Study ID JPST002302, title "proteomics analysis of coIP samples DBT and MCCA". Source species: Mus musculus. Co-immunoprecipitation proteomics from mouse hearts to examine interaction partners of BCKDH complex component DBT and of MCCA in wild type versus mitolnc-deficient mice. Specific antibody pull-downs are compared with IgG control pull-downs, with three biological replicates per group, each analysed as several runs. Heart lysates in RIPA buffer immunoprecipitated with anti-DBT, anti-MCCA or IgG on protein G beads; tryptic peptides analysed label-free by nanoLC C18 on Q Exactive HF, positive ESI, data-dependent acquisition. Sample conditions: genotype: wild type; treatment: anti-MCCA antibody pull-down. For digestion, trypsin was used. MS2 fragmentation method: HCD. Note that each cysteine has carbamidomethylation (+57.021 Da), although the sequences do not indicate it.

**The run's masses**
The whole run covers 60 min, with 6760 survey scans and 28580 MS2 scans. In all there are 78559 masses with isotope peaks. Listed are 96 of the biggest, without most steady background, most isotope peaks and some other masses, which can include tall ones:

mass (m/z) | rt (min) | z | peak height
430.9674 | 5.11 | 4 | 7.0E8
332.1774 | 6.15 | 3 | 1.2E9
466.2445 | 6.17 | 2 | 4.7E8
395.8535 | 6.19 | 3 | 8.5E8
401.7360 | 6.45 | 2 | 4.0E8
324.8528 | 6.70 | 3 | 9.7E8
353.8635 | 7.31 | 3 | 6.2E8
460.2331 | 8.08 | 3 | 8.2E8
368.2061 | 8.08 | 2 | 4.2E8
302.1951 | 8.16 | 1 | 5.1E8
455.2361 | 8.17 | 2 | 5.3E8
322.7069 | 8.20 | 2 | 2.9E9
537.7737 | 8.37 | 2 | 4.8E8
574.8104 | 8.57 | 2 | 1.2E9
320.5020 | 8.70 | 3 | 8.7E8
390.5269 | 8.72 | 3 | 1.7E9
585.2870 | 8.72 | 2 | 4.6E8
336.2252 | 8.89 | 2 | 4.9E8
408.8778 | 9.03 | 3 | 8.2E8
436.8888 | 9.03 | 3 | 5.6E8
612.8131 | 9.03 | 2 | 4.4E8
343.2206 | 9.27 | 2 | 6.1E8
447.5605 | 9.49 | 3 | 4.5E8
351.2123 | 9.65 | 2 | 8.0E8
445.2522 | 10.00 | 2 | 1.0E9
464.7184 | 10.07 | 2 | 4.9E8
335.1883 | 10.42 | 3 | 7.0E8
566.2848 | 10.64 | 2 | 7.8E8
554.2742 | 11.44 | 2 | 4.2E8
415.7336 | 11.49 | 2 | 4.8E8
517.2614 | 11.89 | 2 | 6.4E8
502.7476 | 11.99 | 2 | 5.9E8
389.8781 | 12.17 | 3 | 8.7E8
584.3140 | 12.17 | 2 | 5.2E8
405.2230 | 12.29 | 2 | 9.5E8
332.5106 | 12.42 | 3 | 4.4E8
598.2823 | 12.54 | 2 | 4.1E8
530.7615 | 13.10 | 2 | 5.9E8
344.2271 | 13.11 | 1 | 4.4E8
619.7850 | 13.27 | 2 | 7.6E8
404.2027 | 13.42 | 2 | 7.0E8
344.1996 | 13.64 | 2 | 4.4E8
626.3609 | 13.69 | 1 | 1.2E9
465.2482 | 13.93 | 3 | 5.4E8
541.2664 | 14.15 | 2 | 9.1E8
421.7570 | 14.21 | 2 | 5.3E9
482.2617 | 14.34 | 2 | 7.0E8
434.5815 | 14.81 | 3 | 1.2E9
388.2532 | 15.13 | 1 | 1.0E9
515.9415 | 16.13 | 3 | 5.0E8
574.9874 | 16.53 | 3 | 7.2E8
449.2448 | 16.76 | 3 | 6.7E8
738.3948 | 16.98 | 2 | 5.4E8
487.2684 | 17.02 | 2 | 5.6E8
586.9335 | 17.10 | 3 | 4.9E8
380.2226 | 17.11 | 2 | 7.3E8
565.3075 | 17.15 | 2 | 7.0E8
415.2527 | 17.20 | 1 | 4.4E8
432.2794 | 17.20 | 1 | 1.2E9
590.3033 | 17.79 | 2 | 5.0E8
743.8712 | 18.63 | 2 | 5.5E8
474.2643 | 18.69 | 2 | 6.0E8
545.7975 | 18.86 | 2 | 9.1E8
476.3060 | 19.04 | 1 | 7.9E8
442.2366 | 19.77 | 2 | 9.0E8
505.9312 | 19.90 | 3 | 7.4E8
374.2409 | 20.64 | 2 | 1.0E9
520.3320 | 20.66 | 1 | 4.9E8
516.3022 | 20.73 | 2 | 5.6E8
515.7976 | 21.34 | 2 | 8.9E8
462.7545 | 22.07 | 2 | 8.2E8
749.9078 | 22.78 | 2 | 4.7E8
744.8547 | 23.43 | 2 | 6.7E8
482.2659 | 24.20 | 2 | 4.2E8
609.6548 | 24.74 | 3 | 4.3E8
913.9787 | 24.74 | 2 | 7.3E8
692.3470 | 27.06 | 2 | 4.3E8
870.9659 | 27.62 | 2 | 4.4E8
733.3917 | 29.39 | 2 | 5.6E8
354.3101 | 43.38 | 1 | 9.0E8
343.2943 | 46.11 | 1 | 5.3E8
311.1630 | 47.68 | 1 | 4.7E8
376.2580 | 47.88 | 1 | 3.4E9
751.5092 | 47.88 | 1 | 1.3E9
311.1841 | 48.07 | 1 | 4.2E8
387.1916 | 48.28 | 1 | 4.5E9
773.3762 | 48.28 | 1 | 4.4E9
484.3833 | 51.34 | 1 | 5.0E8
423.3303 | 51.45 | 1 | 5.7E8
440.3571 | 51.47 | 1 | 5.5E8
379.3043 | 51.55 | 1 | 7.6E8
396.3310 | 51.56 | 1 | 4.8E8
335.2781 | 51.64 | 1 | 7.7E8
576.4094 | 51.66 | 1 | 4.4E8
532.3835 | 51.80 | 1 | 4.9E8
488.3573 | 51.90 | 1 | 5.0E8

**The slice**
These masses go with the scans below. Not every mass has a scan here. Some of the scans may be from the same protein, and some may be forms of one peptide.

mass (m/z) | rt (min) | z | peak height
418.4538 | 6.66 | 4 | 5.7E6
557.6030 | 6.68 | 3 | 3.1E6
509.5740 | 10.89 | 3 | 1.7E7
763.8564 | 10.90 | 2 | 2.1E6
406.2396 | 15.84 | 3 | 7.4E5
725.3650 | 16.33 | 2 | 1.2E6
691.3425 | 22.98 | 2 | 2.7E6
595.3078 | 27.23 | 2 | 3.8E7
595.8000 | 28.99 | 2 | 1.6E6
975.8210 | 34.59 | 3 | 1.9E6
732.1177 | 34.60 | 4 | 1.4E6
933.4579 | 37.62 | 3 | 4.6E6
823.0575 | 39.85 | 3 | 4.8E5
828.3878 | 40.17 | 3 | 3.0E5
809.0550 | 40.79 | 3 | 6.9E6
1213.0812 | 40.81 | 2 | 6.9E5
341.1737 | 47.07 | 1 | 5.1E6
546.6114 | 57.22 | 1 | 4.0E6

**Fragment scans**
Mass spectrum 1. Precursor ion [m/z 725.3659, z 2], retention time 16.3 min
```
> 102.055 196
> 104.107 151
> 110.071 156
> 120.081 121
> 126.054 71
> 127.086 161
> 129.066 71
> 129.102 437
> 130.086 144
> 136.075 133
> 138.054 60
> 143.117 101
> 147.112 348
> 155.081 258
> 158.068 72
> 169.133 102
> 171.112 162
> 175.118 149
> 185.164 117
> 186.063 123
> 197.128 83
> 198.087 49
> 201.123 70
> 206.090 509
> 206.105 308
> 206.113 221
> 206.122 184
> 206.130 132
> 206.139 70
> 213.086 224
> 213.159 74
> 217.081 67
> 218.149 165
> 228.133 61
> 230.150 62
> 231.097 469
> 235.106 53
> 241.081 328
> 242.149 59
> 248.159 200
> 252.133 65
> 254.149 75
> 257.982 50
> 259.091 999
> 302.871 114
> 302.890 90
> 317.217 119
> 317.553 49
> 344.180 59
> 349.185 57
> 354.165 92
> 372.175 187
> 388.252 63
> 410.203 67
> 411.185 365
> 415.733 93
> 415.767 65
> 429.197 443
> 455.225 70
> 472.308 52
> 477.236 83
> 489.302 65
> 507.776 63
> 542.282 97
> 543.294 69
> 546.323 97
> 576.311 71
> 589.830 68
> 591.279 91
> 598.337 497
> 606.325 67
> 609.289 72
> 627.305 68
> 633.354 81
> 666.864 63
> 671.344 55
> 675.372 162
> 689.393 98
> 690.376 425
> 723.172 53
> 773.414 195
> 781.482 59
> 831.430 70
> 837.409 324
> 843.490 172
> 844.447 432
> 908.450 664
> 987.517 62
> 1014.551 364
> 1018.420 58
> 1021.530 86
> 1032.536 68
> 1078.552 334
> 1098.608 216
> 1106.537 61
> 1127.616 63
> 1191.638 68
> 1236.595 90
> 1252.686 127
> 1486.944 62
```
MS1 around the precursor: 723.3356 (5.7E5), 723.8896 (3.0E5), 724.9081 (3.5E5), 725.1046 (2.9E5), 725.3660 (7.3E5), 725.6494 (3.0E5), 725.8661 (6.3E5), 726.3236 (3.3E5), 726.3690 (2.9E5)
Rank 1: (ac)-SEIGIAM(ox)GSGTAVAK (leaning)
Interpreted peaks: 102.055 is a1, 129.102 is y1-H2O, 130.086 is y1-NH3, 143.117 is int(IG-CO), 147.112 is y1, 171.112 is int(IG), 201.123 is y2-NH3, 218.149 is y2, 231.097 is a2, 241.081 is b2-H2O, 242.149 is int(GIA), 259.091 is b2, 317.217 is y3, 344.180 is a3, 354.165 is b3-H2O, 372.175 is b3, 388.252 is y4, 410.203 is y9-H2O^2, 411.185 is b4-H2O, 429.197 is b4, 489.302 is y5, 542.282 is b5, 546.323 is y6, 633.354 is y7, 690.376 is y8, 773.414 is y9-CH4SO, 837.409 is y9, 844.447 is y10-CH4SO, 908.450 is y10, 1014.551 is y12-CH4SO, 1021.530 is y11, 1078.552 is y12, 1191.638 is y13

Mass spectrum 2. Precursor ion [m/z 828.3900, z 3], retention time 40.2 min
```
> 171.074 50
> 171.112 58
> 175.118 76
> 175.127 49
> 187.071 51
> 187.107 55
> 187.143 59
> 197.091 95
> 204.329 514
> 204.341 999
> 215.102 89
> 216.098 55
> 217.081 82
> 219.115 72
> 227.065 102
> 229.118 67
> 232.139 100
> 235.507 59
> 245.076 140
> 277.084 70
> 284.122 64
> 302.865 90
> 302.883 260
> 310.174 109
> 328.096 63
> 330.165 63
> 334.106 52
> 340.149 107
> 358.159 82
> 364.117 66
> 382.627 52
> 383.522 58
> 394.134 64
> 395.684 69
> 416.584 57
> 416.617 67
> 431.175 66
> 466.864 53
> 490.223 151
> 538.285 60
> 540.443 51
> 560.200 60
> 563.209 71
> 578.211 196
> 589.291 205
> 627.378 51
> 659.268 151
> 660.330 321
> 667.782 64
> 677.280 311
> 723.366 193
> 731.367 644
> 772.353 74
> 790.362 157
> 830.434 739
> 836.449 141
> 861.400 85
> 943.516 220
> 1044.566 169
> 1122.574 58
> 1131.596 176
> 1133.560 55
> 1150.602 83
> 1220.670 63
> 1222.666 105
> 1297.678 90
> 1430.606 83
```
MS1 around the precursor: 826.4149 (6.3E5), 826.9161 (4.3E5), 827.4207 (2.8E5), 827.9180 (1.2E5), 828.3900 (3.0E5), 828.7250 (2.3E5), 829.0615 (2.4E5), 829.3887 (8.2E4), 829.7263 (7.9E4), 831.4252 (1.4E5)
Rank 1: (ac)-TASEM(ox)VLADDNFSTIVAAVEEGR (fairly confident)
Interpreted peaks: 171.112 is int(VA), 175.118 is y1, 187.071 is int(AD), 187.107 is a2, 197.091 is b2-H2O, 215.102 is b2, 217.081 is int(SE), 229.118 is int(VE), 232.139 is y2, 277.084 is int(EM(ox)), 284.122 is b3-H2O, 340.149 is int(VEE-H2O), 358.159 is int(VEE), 364.117 is int(SEM(ox)), 431.175 is b4, 490.223 is y4, 560.200 is b5-H2O, 578.211 is b5, 589.291 is y5, 659.268 is b6-H2O, 660.330 is y6, 677.280 is b6, 731.367 is y7, 772.353 is b7-H2O, 790.362 is b7, 830.434 is y8, 861.400 is b8, 943.516 is y9, 1044.566 is y10, 1131.596 is y11

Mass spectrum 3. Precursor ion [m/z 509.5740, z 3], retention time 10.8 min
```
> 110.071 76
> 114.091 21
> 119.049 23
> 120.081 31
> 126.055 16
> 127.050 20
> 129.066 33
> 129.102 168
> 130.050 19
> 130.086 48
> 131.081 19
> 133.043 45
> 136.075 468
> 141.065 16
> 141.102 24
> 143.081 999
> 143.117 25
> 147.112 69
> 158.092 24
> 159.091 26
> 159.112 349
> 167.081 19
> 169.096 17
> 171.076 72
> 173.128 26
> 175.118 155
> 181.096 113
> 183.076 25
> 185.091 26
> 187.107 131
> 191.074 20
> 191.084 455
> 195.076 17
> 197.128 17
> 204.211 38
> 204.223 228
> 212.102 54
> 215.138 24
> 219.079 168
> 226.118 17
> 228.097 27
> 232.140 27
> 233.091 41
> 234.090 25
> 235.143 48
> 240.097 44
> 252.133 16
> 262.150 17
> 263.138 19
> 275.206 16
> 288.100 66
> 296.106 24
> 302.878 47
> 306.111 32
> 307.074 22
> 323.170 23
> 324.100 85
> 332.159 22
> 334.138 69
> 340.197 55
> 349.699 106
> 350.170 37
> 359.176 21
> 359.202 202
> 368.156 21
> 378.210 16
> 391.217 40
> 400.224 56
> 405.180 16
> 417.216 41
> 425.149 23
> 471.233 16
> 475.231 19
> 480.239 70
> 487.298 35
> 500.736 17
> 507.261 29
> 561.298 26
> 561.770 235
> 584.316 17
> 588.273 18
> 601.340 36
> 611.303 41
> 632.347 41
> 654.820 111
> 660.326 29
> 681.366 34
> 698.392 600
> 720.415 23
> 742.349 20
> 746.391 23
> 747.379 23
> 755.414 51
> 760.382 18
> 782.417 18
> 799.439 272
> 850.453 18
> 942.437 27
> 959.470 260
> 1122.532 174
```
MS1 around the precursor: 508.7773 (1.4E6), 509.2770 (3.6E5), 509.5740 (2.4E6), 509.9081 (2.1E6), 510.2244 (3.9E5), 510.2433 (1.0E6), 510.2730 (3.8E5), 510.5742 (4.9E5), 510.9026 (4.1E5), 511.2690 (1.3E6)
Rank 1: SMSVYCTPNKPSR (confident)
Interpreted peaks: 133.043 is imm. C(cam), 136.075 is imm. Y, 158.092 is y1-NH3, 159.112 is int(SV-CO), 167.081 is int(PS-H2O), 169.096 is int(SV-H2O), 175.118 is y1, 185.091 is int(PS), 187.107 is int(SV), 191.084 is a2, 212.102 is int(PN), 219.079 is b2, 235.143 is int(VY-CO), 262.150 is y2, 263.138 is int(VY), 288.100 is b3-H2O, 296.106 is int(YC-CO), 306.111 is b3, 324.100 is int(YC), 332.159 is int(SVY-H2O), 340.197 is int(PNK), 349.699 is y6^2, 350.170 is int(SVY), 359.202 is y3, 391.217 is y7-H2O^2, 400.224 is y7^2, 405.180 is b4, 425.149 is int(YCT), 471.233 is y8-H2O^2, 480.239 is y8^2, 487.298 is y4, 561.770 is y9^2, 584.316 is y5-NH3, 601.340 is y5, 611.303 is y10^2, 654.820 is y11^2, 681.366 is y6-NH3, 698.392 is y6, 782.417 is y7-NH3, 799.439 is y7, 942.437 is y8-NH3, 959.470 is y8, 1122.532 is y9

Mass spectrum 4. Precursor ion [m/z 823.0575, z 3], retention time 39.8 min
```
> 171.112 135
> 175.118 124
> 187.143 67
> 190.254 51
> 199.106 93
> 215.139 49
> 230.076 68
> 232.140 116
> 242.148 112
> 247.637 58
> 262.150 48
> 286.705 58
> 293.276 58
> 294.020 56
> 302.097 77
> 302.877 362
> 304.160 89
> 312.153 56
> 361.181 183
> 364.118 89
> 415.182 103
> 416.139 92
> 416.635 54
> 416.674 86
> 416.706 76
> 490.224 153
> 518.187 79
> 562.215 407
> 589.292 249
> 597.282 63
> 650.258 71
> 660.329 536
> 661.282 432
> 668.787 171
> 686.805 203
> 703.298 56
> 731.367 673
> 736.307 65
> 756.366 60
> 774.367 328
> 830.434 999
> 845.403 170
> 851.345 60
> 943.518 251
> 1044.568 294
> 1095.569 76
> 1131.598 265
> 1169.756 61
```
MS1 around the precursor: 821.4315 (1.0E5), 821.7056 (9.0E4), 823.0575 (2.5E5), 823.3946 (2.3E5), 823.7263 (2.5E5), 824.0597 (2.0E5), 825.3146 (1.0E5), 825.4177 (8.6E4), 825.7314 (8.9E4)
Relative to scan 2, this peptide measures about 16.00 Da lighter. The peaks in common include that scan's y4, y5, y6, y7, y8, y9, y10 and y11. Shifted by that mass: that scan's b2 to 199.106, b4 to 415.182, b5 to 562.215, b6 to 661.282, b7 to 774.367.
Rank 1: (+26)-TASEM(ox)VLADDNFSTIVAAVEEGR (fairly confident)
Interpreted peaks: 171.112 is a2, 175.118 is y1, 187.143 is int(TI-CO), 199.106 is b2, 215.139 is int(TI), 230.076 is int(DN), 232.140 is y2, 242.148 is int(VAA), 302.097 is int(ADD), 361.181 is y3, 364.118 is int(SEM(ox)), 415.182 is b4, 416.139 is int(ADDN), 490.224 is y4, 562.215 is b5, 589.292 is y5, 597.282 is b6-CH4SO, 660.329 is y6, 661.282 is b6, 731.367 is y7, 774.367 is b7, 830.434 is y8, 845.403 is b8, 943.518 is y9, 1044.568 is y10, 1131.598 is y11

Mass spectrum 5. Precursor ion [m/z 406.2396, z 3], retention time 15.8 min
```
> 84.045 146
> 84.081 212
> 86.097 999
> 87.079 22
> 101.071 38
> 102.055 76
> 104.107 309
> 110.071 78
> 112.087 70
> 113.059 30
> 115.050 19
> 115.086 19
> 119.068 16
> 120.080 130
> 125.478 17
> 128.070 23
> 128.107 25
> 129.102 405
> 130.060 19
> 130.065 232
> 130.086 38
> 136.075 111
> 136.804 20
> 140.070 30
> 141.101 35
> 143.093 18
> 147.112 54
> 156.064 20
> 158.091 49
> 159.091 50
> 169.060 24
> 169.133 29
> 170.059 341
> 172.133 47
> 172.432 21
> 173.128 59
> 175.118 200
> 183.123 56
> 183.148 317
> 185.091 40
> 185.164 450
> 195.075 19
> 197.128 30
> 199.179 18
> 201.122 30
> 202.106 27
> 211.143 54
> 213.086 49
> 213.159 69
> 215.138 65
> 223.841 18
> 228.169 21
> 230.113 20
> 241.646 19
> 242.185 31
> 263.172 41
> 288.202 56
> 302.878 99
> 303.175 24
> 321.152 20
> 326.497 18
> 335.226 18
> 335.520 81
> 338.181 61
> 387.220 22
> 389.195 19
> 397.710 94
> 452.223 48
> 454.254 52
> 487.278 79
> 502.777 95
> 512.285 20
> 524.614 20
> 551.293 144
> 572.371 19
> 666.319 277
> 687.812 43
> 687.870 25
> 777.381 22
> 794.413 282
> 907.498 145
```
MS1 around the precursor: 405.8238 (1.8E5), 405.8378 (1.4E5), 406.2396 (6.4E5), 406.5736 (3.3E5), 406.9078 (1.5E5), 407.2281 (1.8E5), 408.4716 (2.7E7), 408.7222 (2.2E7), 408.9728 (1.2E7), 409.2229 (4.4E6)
Rank 1: LVPLKDVNYR (confident)
Interpreted peaks: 84.081 is imm. K-NH3, 86.097 is imm. L/I, 112.087 is imm. R-NH3, 136.075 is imm. Y, 158.091 is y1-NH3, 169.133 is int(VP-CO), 175.118 is y1, 183.148 is int(PL-CO), 185.164 is a2, 197.128 is int(VP), 211.143 is int(PL), 213.159 is b2, 242.185 is int(LK), 321.152 is y2-NH3, 335.520 is y8^3, 338.181 is y2, 389.195 is y6-NH3^2, 397.710 is y6^2, 452.223 is y3, 454.254 is y7^2, 502.777 is y8^2, 551.293 is y4, 666.319 is y5, 777.381 is y6-NH3, 794.413 is y6, 907.498 is y7

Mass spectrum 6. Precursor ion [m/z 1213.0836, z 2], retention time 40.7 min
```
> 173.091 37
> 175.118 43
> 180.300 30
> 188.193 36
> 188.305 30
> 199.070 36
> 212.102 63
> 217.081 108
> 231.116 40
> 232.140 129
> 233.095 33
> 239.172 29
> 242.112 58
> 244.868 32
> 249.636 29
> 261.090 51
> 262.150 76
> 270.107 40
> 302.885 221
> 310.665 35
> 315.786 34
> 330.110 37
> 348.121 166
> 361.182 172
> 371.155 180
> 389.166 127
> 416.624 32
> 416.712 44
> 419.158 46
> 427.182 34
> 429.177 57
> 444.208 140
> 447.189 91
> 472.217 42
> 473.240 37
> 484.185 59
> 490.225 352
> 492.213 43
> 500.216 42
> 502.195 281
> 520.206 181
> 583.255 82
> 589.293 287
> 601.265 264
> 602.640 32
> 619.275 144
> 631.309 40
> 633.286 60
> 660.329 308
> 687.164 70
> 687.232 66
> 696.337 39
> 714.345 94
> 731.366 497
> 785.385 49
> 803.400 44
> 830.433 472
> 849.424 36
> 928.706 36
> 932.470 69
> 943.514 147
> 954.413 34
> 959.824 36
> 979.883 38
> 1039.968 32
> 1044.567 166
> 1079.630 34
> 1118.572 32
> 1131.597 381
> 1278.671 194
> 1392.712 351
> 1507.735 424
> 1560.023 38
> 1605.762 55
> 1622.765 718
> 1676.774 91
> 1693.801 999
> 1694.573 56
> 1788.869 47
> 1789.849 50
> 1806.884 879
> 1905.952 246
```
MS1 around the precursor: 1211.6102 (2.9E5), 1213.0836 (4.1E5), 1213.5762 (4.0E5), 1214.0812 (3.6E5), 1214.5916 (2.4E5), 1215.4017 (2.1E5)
Against scan 4, this peptide measures about 42.00 Da lighter. Shared peaks include that scan's y4, y5, y6, y7, y8, y9, y10 and y11. Moved by the same mass: scan 4's b5 to 520.206, b6 to 619.275, b8 to 803.400.
Rank 1: TASEMVLADDNFSTIVAAVEEGR (confident)
Interpreted peaks: 173.091 is b2, 175.118 is y1, 199.070 is int(SE-H2O), 217.081 is int(SE), 231.116 is int(MV), 232.140 is y2, 233.095 is int(EM-CO), 242.112 is b3-H2O, 261.090 is int(EM), 330.110 is int(SEM-H2O), 348.121 is int(SEM), 361.182 is y3, 371.155 is b4-H2O, 389.166 is b4, 419.158 is int(ASEM), 447.189 is int(SEMV), 472.217 is y4-H2O, 473.240 is int(EMVL), 490.225 is y4, 492.213 is a5, 502.195 is b5-H2O, 520.206 is b5, 589.293 is y5, 601.265 is b6-H2O, 619.275 is b6, 660.329 is y6, 714.345 is b7-H2O, 731.366 is y7, 785.385 is b8-H2O, 803.400 is b8, 830.433 is y8, 943.514 is y9, 1044.567 is y10, 1131.597 is y11, 1278.671 is y12, 1392.712 is y13, 1507.735 is y14, 1622.765 is y15, 1676.774 is b16-H2O, 1693.801 is y16, 1788.869 is y17-H2O, 1789.849 is y17-NH3, 1806.884 is y17, 1905.952 is y18

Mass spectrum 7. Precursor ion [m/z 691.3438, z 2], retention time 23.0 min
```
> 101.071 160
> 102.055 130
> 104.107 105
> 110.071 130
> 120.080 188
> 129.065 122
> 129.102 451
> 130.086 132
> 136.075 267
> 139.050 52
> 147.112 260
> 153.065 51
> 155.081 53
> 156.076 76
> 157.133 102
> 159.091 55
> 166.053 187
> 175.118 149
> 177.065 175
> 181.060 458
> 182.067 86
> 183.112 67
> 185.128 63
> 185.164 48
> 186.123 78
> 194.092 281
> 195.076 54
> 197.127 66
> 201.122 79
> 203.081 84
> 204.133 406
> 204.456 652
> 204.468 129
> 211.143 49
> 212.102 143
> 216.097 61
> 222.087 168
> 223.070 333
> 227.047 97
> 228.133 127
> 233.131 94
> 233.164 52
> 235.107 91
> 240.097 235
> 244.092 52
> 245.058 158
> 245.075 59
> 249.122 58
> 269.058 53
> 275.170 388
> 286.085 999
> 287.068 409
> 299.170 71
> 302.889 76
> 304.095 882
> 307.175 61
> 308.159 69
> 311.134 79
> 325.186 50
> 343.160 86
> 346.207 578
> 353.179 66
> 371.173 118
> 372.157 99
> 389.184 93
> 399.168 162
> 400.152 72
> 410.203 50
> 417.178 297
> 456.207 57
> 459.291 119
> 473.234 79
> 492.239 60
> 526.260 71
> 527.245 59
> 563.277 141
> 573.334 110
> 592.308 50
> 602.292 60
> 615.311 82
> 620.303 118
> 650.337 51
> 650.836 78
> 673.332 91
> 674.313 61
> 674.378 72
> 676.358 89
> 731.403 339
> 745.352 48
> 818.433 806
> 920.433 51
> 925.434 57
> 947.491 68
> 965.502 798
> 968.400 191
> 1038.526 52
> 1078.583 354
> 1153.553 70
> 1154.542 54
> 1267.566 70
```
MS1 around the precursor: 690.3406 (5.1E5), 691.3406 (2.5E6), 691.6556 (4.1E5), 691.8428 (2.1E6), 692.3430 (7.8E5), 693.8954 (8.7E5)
Rank 1: (ac)-NM(ox)LFSGTNIAAGK (tentative)
Interpreted peaks: 120.080 is imm. F, 129.065 is a1, 129.102 is y1-H2O, 130.086 is y1-NH3, 147.112 is y1, 157.133 is int(IA-CO), 185.128 is int(IA), 186.123 is y2-H2O, 204.133 is y2, 216.097 is int(TN), 228.133 is int(NI), 235.107 is int(FS), 240.097 is b2-CH4SO, 275.170 is y3, 286.085 is b2-H2O, 287.068 is b2-NH3, 299.170 is int(NIA), 304.095 is b2, 346.207 is y4, 353.179 is b3-CH4SO, 389.184 is a3, 399.168 is b3-H2O, 400.152 is b3-NH3, 417.178 is b3, 459.291 is y5, 573.334 is y6, 674.378 is y7, 731.403 is y8, 745.352 is b7-CH4SO, 818.433 is y9, 947.491 is y10-H2O, 965.502 is y10, 1078.583 is y11

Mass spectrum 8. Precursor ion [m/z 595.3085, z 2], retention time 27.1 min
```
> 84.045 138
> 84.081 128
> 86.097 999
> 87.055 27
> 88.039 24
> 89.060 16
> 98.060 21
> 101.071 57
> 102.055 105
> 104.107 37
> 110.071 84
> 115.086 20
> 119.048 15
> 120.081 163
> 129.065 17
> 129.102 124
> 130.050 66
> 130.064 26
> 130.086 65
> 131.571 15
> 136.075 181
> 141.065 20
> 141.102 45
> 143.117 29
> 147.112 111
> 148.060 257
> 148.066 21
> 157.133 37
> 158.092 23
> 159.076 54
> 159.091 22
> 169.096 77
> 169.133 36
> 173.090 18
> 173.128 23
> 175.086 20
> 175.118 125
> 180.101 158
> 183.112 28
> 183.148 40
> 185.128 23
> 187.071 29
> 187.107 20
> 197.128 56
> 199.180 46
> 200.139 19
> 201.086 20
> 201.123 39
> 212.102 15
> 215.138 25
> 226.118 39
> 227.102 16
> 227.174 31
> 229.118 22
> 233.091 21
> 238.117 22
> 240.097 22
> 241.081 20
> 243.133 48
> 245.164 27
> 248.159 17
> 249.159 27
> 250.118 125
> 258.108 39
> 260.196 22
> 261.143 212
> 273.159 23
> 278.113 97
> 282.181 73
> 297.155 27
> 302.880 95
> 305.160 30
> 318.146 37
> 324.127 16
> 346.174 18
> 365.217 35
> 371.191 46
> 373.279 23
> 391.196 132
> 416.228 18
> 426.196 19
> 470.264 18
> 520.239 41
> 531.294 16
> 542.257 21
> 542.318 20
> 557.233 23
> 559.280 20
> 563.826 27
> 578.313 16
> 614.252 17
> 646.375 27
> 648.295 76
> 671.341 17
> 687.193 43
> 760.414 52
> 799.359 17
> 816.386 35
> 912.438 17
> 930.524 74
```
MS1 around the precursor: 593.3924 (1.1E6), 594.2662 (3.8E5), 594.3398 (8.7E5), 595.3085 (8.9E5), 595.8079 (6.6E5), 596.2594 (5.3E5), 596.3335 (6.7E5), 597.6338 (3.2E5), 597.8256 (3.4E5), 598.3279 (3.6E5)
Rank 1: NYLEQPAILE (confident)
Interpreted peaks: 84.045 is imm. E-H2O, 86.097 is imm. L/I, 87.055 is a1, 101.071 is imm. Q, 102.055 is imm. E, 130.050 is y1-H2O, 136.075 is imm. Y, 141.102 is int(PA-CO), 148.060 is y1, 157.133 is int(AI-CO), 169.096 is int(PA), 185.128 is int(AI), 199.180 is int(IL-CO), 226.118 is int(QP), 227.174 is int(IL), 240.097 is int(EQ-H2O), 243.133 is y2-H2O, 250.118 is a2, 258.108 is int(EQ), 261.143 is y2, 278.113 is b2, 282.181 is int(PAI), 297.155 is int(QPA), 371.191 is int(LEQ), 391.196 is b3, 426.196 is int(EQPA), 520.239 is b4, 542.318 is y5, 648.295 is b5, 799.359 is b7-NH3, 816.386 is b7, 912.438 is b8-NH3

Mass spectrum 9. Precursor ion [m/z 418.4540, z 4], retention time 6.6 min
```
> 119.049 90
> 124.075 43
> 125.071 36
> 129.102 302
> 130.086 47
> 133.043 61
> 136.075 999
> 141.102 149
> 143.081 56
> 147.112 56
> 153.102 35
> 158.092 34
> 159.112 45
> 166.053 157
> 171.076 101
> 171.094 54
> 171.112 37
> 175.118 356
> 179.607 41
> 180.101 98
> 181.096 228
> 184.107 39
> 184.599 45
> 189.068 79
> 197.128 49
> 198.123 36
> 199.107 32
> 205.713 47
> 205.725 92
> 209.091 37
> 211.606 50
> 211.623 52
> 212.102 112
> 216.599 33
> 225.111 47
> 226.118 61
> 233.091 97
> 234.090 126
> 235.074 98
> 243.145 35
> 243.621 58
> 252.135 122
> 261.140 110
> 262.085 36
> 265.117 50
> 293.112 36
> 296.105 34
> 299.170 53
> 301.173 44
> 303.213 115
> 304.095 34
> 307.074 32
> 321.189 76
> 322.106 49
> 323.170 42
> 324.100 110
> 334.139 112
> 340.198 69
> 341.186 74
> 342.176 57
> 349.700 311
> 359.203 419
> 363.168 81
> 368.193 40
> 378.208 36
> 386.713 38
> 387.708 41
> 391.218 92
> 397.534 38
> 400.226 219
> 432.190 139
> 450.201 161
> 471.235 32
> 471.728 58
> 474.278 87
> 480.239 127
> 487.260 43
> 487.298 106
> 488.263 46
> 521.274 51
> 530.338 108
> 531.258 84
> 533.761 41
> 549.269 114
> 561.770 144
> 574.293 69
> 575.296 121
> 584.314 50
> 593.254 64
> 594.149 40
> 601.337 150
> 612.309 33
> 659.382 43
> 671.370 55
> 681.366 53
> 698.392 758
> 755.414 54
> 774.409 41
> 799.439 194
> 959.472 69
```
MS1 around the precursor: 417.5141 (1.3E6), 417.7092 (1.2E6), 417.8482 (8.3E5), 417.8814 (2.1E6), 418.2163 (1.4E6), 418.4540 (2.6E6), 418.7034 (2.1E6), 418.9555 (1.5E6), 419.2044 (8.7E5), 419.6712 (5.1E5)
Relative to scan 3, the neutral mass is about 144.09 Da heavier. Shared peaks include that scan's y5, y6, y6^2, y7, y7^2, y8, y8^2 and y9^2. Moved by the same mass: that scan's b2 to 363.168 (b3 here), b3 to 450.201 (b4 here), b4 to 549.269 (b5 here).
Rank 1: KSM(ox)SVYCTPNKPSR (confident)
Interpreted peaks: 133.043 is imm. C(cam), 136.075 is imm. Y, 158.092 is y1-NH3, 175.118 is y1, 184.107 is int(PN-CO), 198.123 is b2-H2O, 199.107 is b2-NH3, 212.102 is int(PN), 216.599 is b4-H2O^2, 234.090 is int(CT-CO), 235.074 is int(SM(ox)), 243.145 is int(NK), 262.085 is int(CT), 296.105 is int(YC-CO), 299.170 is b3-CH4SO, 301.173 is y5^2, 304.095 is int(SM(ox)S-H2O), 322.106 is int(SM(ox)S), 324.100 is int(YC), 340.198 is int(PNK), 341.186 is y6-NH3^2, 342.176 is y3-NH3, 349.700 is y6^2, 359.203 is y3, 363.168 is b3, 391.218 is y7-H2O^2, 400.226 is y7^2, 432.190 is b4-H2O, 450.201 is b4, 471.235 is y8-H2O^2, 471.728 is y8-NH3^2, 480.239 is y8^2, 487.298 is y4, 521.274 is a5, 531.258 is b5-H2O, 549.269 is b5, 561.770 is y9^2, 584.314 is y5-NH3, 601.337 is y5, 681.366 is y6-NH3, 698.392 is y6, 799.439 is y7, 959.472 is y8

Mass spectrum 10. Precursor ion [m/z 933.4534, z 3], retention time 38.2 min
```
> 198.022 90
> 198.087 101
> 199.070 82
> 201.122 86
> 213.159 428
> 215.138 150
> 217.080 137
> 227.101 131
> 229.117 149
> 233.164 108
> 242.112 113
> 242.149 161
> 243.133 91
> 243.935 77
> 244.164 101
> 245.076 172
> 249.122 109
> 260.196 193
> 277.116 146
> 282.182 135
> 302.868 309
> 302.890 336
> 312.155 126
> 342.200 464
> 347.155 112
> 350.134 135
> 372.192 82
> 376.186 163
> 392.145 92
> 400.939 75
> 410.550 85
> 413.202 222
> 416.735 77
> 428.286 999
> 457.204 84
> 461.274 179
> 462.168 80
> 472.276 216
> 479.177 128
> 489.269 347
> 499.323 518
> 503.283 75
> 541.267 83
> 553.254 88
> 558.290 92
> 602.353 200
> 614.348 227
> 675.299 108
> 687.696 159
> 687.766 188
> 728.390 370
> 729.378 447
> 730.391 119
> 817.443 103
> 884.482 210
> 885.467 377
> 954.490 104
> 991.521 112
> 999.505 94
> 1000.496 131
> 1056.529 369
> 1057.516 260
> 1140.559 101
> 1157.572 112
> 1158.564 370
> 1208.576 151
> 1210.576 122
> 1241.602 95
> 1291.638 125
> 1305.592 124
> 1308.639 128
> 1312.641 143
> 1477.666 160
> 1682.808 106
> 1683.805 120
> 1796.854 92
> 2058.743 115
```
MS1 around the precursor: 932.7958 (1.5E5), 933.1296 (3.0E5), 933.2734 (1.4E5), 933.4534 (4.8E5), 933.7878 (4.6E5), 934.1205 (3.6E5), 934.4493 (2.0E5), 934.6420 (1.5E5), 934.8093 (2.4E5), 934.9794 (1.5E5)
Rank 1: IVEFLQSFDEITAM(ox)TGDGVN(deam)DAPALK (fairly confident)
Interpreted peaks: 201.122 is int(VE-CO), 213.159 is b2, 215.138 is int(IT), 217.080 is int(DE-CO), 229.117 is int(VE), 242.149 is int(LQ), 243.133 is int(EI), 245.076 is int(DE), 249.122 is int(EF-CO), 260.196 is y2, 277.116 is int(EF), 282.182 is int(PAL), 342.200 is b3, 350.134 is int(SFD), 376.186 is int(VEF), 392.145 is int(FDE), 428.286 is y4, 461.274 is a4, 479.177 is int(SFDE), 489.269 is b4, 499.323 is y5, 602.353 is b5, 614.348 is y6, 729.378 is y7, 817.443 is b7, 885.467 is y9, 1000.496 is y10, 1057.516 is y11, 1140.559 is y12-H2O, 1158.564 is y12, 1208.576 is b10, 1241.602 is y13-CH4SO, 1305.592 is y13, 1312.641 is y14-CH4SO, 1477.666 is y15

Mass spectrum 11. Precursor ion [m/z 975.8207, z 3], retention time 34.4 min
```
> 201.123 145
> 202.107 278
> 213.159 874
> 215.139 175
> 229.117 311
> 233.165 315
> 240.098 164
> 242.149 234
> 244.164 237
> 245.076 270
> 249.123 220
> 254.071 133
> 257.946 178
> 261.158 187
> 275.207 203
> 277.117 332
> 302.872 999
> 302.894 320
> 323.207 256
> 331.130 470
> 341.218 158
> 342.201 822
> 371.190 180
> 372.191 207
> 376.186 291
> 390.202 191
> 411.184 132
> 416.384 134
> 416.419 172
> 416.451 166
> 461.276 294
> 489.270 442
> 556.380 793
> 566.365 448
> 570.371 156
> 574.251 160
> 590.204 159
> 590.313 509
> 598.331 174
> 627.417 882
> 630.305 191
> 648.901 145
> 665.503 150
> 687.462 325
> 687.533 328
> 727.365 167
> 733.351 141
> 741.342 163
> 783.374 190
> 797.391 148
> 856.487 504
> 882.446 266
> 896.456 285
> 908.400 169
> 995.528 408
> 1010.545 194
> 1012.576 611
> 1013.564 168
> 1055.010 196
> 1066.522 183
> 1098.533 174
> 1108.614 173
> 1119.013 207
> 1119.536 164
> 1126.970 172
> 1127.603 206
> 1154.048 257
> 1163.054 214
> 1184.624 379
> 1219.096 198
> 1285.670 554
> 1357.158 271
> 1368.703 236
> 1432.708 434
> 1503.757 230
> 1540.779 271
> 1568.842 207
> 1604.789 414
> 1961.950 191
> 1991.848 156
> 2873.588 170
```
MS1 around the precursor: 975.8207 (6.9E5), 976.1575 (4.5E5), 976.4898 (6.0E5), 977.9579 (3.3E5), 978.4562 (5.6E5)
Against scan 10, the neutral mass is about 127.10 Da heavier. Recurring here: that scan's b2, b3 and b4. Moved by the same mass: that scan's y7 to 856.487 (y8 here), y9 to 1012.576 (y10 here), y10 to 1127.603 (y11 here), y11 to 1184.624 (y12 here), y12 to 1285.670 (y13 here).
Rank 1: IVEFLQSFDEITAM(ox)TGDGVNDAPALKK (confident)
Interpreted peaks: 213.159 is b2, 275.207 is y2, 342.201 is b3, 372.191 is int(EFL-H2O), 376.186 is int(VEF), 390.202 is int(EFL), 461.276 is a4, 489.270 is b4, 556.380 is y5, 627.417 is y6, 856.487 is y8, 1012.576 is y10, 1055.010 is y20^2, 1066.522 is y21-CH4SO^2, 1098.533 is y21^2, 1127.603 is y11, 1154.048 is y22-NH3^2, 1184.624 is y12, 1219.096 is y23^2, 1285.670 is y13, 1357.158 is y25^2, 1368.703 is y14-CH4SO, 1432.708 is y14, 1604.789 is y16, 1961.950 is y19

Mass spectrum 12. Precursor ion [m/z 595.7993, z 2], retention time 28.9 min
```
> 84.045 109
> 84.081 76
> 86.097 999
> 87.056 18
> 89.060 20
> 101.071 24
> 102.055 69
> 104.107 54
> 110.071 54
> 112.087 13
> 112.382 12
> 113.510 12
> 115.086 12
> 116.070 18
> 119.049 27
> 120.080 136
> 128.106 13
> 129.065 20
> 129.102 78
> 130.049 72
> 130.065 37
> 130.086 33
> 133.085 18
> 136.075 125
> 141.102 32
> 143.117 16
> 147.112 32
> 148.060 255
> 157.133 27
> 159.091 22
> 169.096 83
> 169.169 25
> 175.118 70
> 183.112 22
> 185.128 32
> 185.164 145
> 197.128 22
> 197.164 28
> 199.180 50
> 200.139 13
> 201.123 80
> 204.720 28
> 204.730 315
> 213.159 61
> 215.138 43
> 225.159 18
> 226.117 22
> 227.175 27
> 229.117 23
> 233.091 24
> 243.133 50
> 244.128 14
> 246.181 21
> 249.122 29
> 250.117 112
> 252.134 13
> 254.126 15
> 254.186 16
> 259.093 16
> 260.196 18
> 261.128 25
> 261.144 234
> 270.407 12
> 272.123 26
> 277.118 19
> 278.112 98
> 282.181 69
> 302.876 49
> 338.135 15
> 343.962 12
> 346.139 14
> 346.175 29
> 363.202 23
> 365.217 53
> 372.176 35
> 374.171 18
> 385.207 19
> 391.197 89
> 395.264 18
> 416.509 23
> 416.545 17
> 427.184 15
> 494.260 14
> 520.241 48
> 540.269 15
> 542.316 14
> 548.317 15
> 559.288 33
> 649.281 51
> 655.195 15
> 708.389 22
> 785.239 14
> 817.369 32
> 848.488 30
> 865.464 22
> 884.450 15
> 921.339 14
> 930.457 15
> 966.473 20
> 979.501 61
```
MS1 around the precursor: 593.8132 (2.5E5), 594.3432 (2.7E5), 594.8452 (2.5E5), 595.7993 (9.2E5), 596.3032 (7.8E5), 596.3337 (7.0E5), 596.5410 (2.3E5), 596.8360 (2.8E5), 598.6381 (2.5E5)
Against scan 8, this peptide measures about 0.98 Da heavier. Recurring here: scan 8's b2, b3, b4, y1, y2 and y5. Shifted by that mass: scan 8's b5 to 649.281, b7 to 817.369.
Rank 1: NYLEQ(deam)PAILE (confident)
Interpreted peaks: 84.045 is imm. E-H2O, 86.097 is imm. L/I, 87.056 is a1, 102.055 is imm. E, 130.049 is y1-H2O, 136.075 is imm. Y, 141.102 is int(PA-CO), 148.060 is y1, 157.133 is int(AI-CO), 169.096 is int(PA), 185.128 is int(AI), 199.180 is int(IL-CO), 227.175 is int(IL), 243.133 is y2-H2O, 250.117 is a2, 259.093 is int(EQ(deam)), 261.144 is y2, 278.112 is b2, 282.181 is int(PAI), 363.202 is a3, 372.176 is int(LEQ(deam)), 374.171 is b3-NH3, 391.197 is b3, 395.264 is int(PAIL), 427.184 is int(EQ(deam)PA), 520.241 is b4, 542.316 is y5, 649.281 is b5, 817.369 is b7, 930.457 is b8

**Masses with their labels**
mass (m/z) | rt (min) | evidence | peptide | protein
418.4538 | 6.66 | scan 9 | KSM(ox)SVYCTPNKPSR | Atp2a2
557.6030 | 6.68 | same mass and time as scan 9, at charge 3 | KSM(ox)SVYCTPNKPSR | Atp2a2
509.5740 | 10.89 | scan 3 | SMSVYCTPNKPSR | Atp2a2
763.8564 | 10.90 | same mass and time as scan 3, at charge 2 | SMSVYCTPNKPSR | Atp2a2
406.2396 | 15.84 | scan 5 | LVPLKDVNYR | Nrap
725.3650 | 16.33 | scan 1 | (ac)-SEIGIAM(ox)GSGTAVAK (uncertain) | Atp2a2, if the peptide is right
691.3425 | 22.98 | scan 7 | (ac)-NM(ox)LFSGTNIAAGK (uncertain) | Atp2a2 (or a close relative), if the peptide is right
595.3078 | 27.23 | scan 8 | NYLEQPAILE | a variant or close relative of Atp2a2
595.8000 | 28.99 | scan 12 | NYLEQ(deam)PAILE | a variant or close relative of Atp2a2
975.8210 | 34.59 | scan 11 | IVEFLQSFDEITAM(ox)TGDGVNDAPALKK | Atp2a2
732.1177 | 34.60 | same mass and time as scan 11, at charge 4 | IVEFLQSFDEITAM(ox)TGDGVNDAPALKK | Atp2a2
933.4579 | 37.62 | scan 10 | IVEFLQSFDEITAM(ox)TGDGVN(deam)DAPALK | Atp2a2
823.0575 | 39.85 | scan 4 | (+26)-TASEM(ox)VLADDNFSTIVAAVEEGR | Atp2a2 (or a close relative)
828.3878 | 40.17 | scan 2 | (ac)-TASEM(ox)VLADDNFSTIVAAVEEGR | Atp2a2 (or a close relative)
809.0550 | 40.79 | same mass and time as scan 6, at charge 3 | TASEMVLADDNFSTIVAAVEEGR | Atp2a2 (or a close relative)
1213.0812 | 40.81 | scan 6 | TASEMVLADDNFSTIVAAVEEGR | Atp2a2 (or a close relative)
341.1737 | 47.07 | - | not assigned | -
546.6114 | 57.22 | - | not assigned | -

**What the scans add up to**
- Scans 2, 3, 4, 6, 8, 9, 10, 11 and 12: 6 peptides of Sarcoplasmic/endoplasmic reticulum calcium ATPase 2 (Atp2a2, O55143) or of its close relatives. Scans 1 and 7 may belong here too.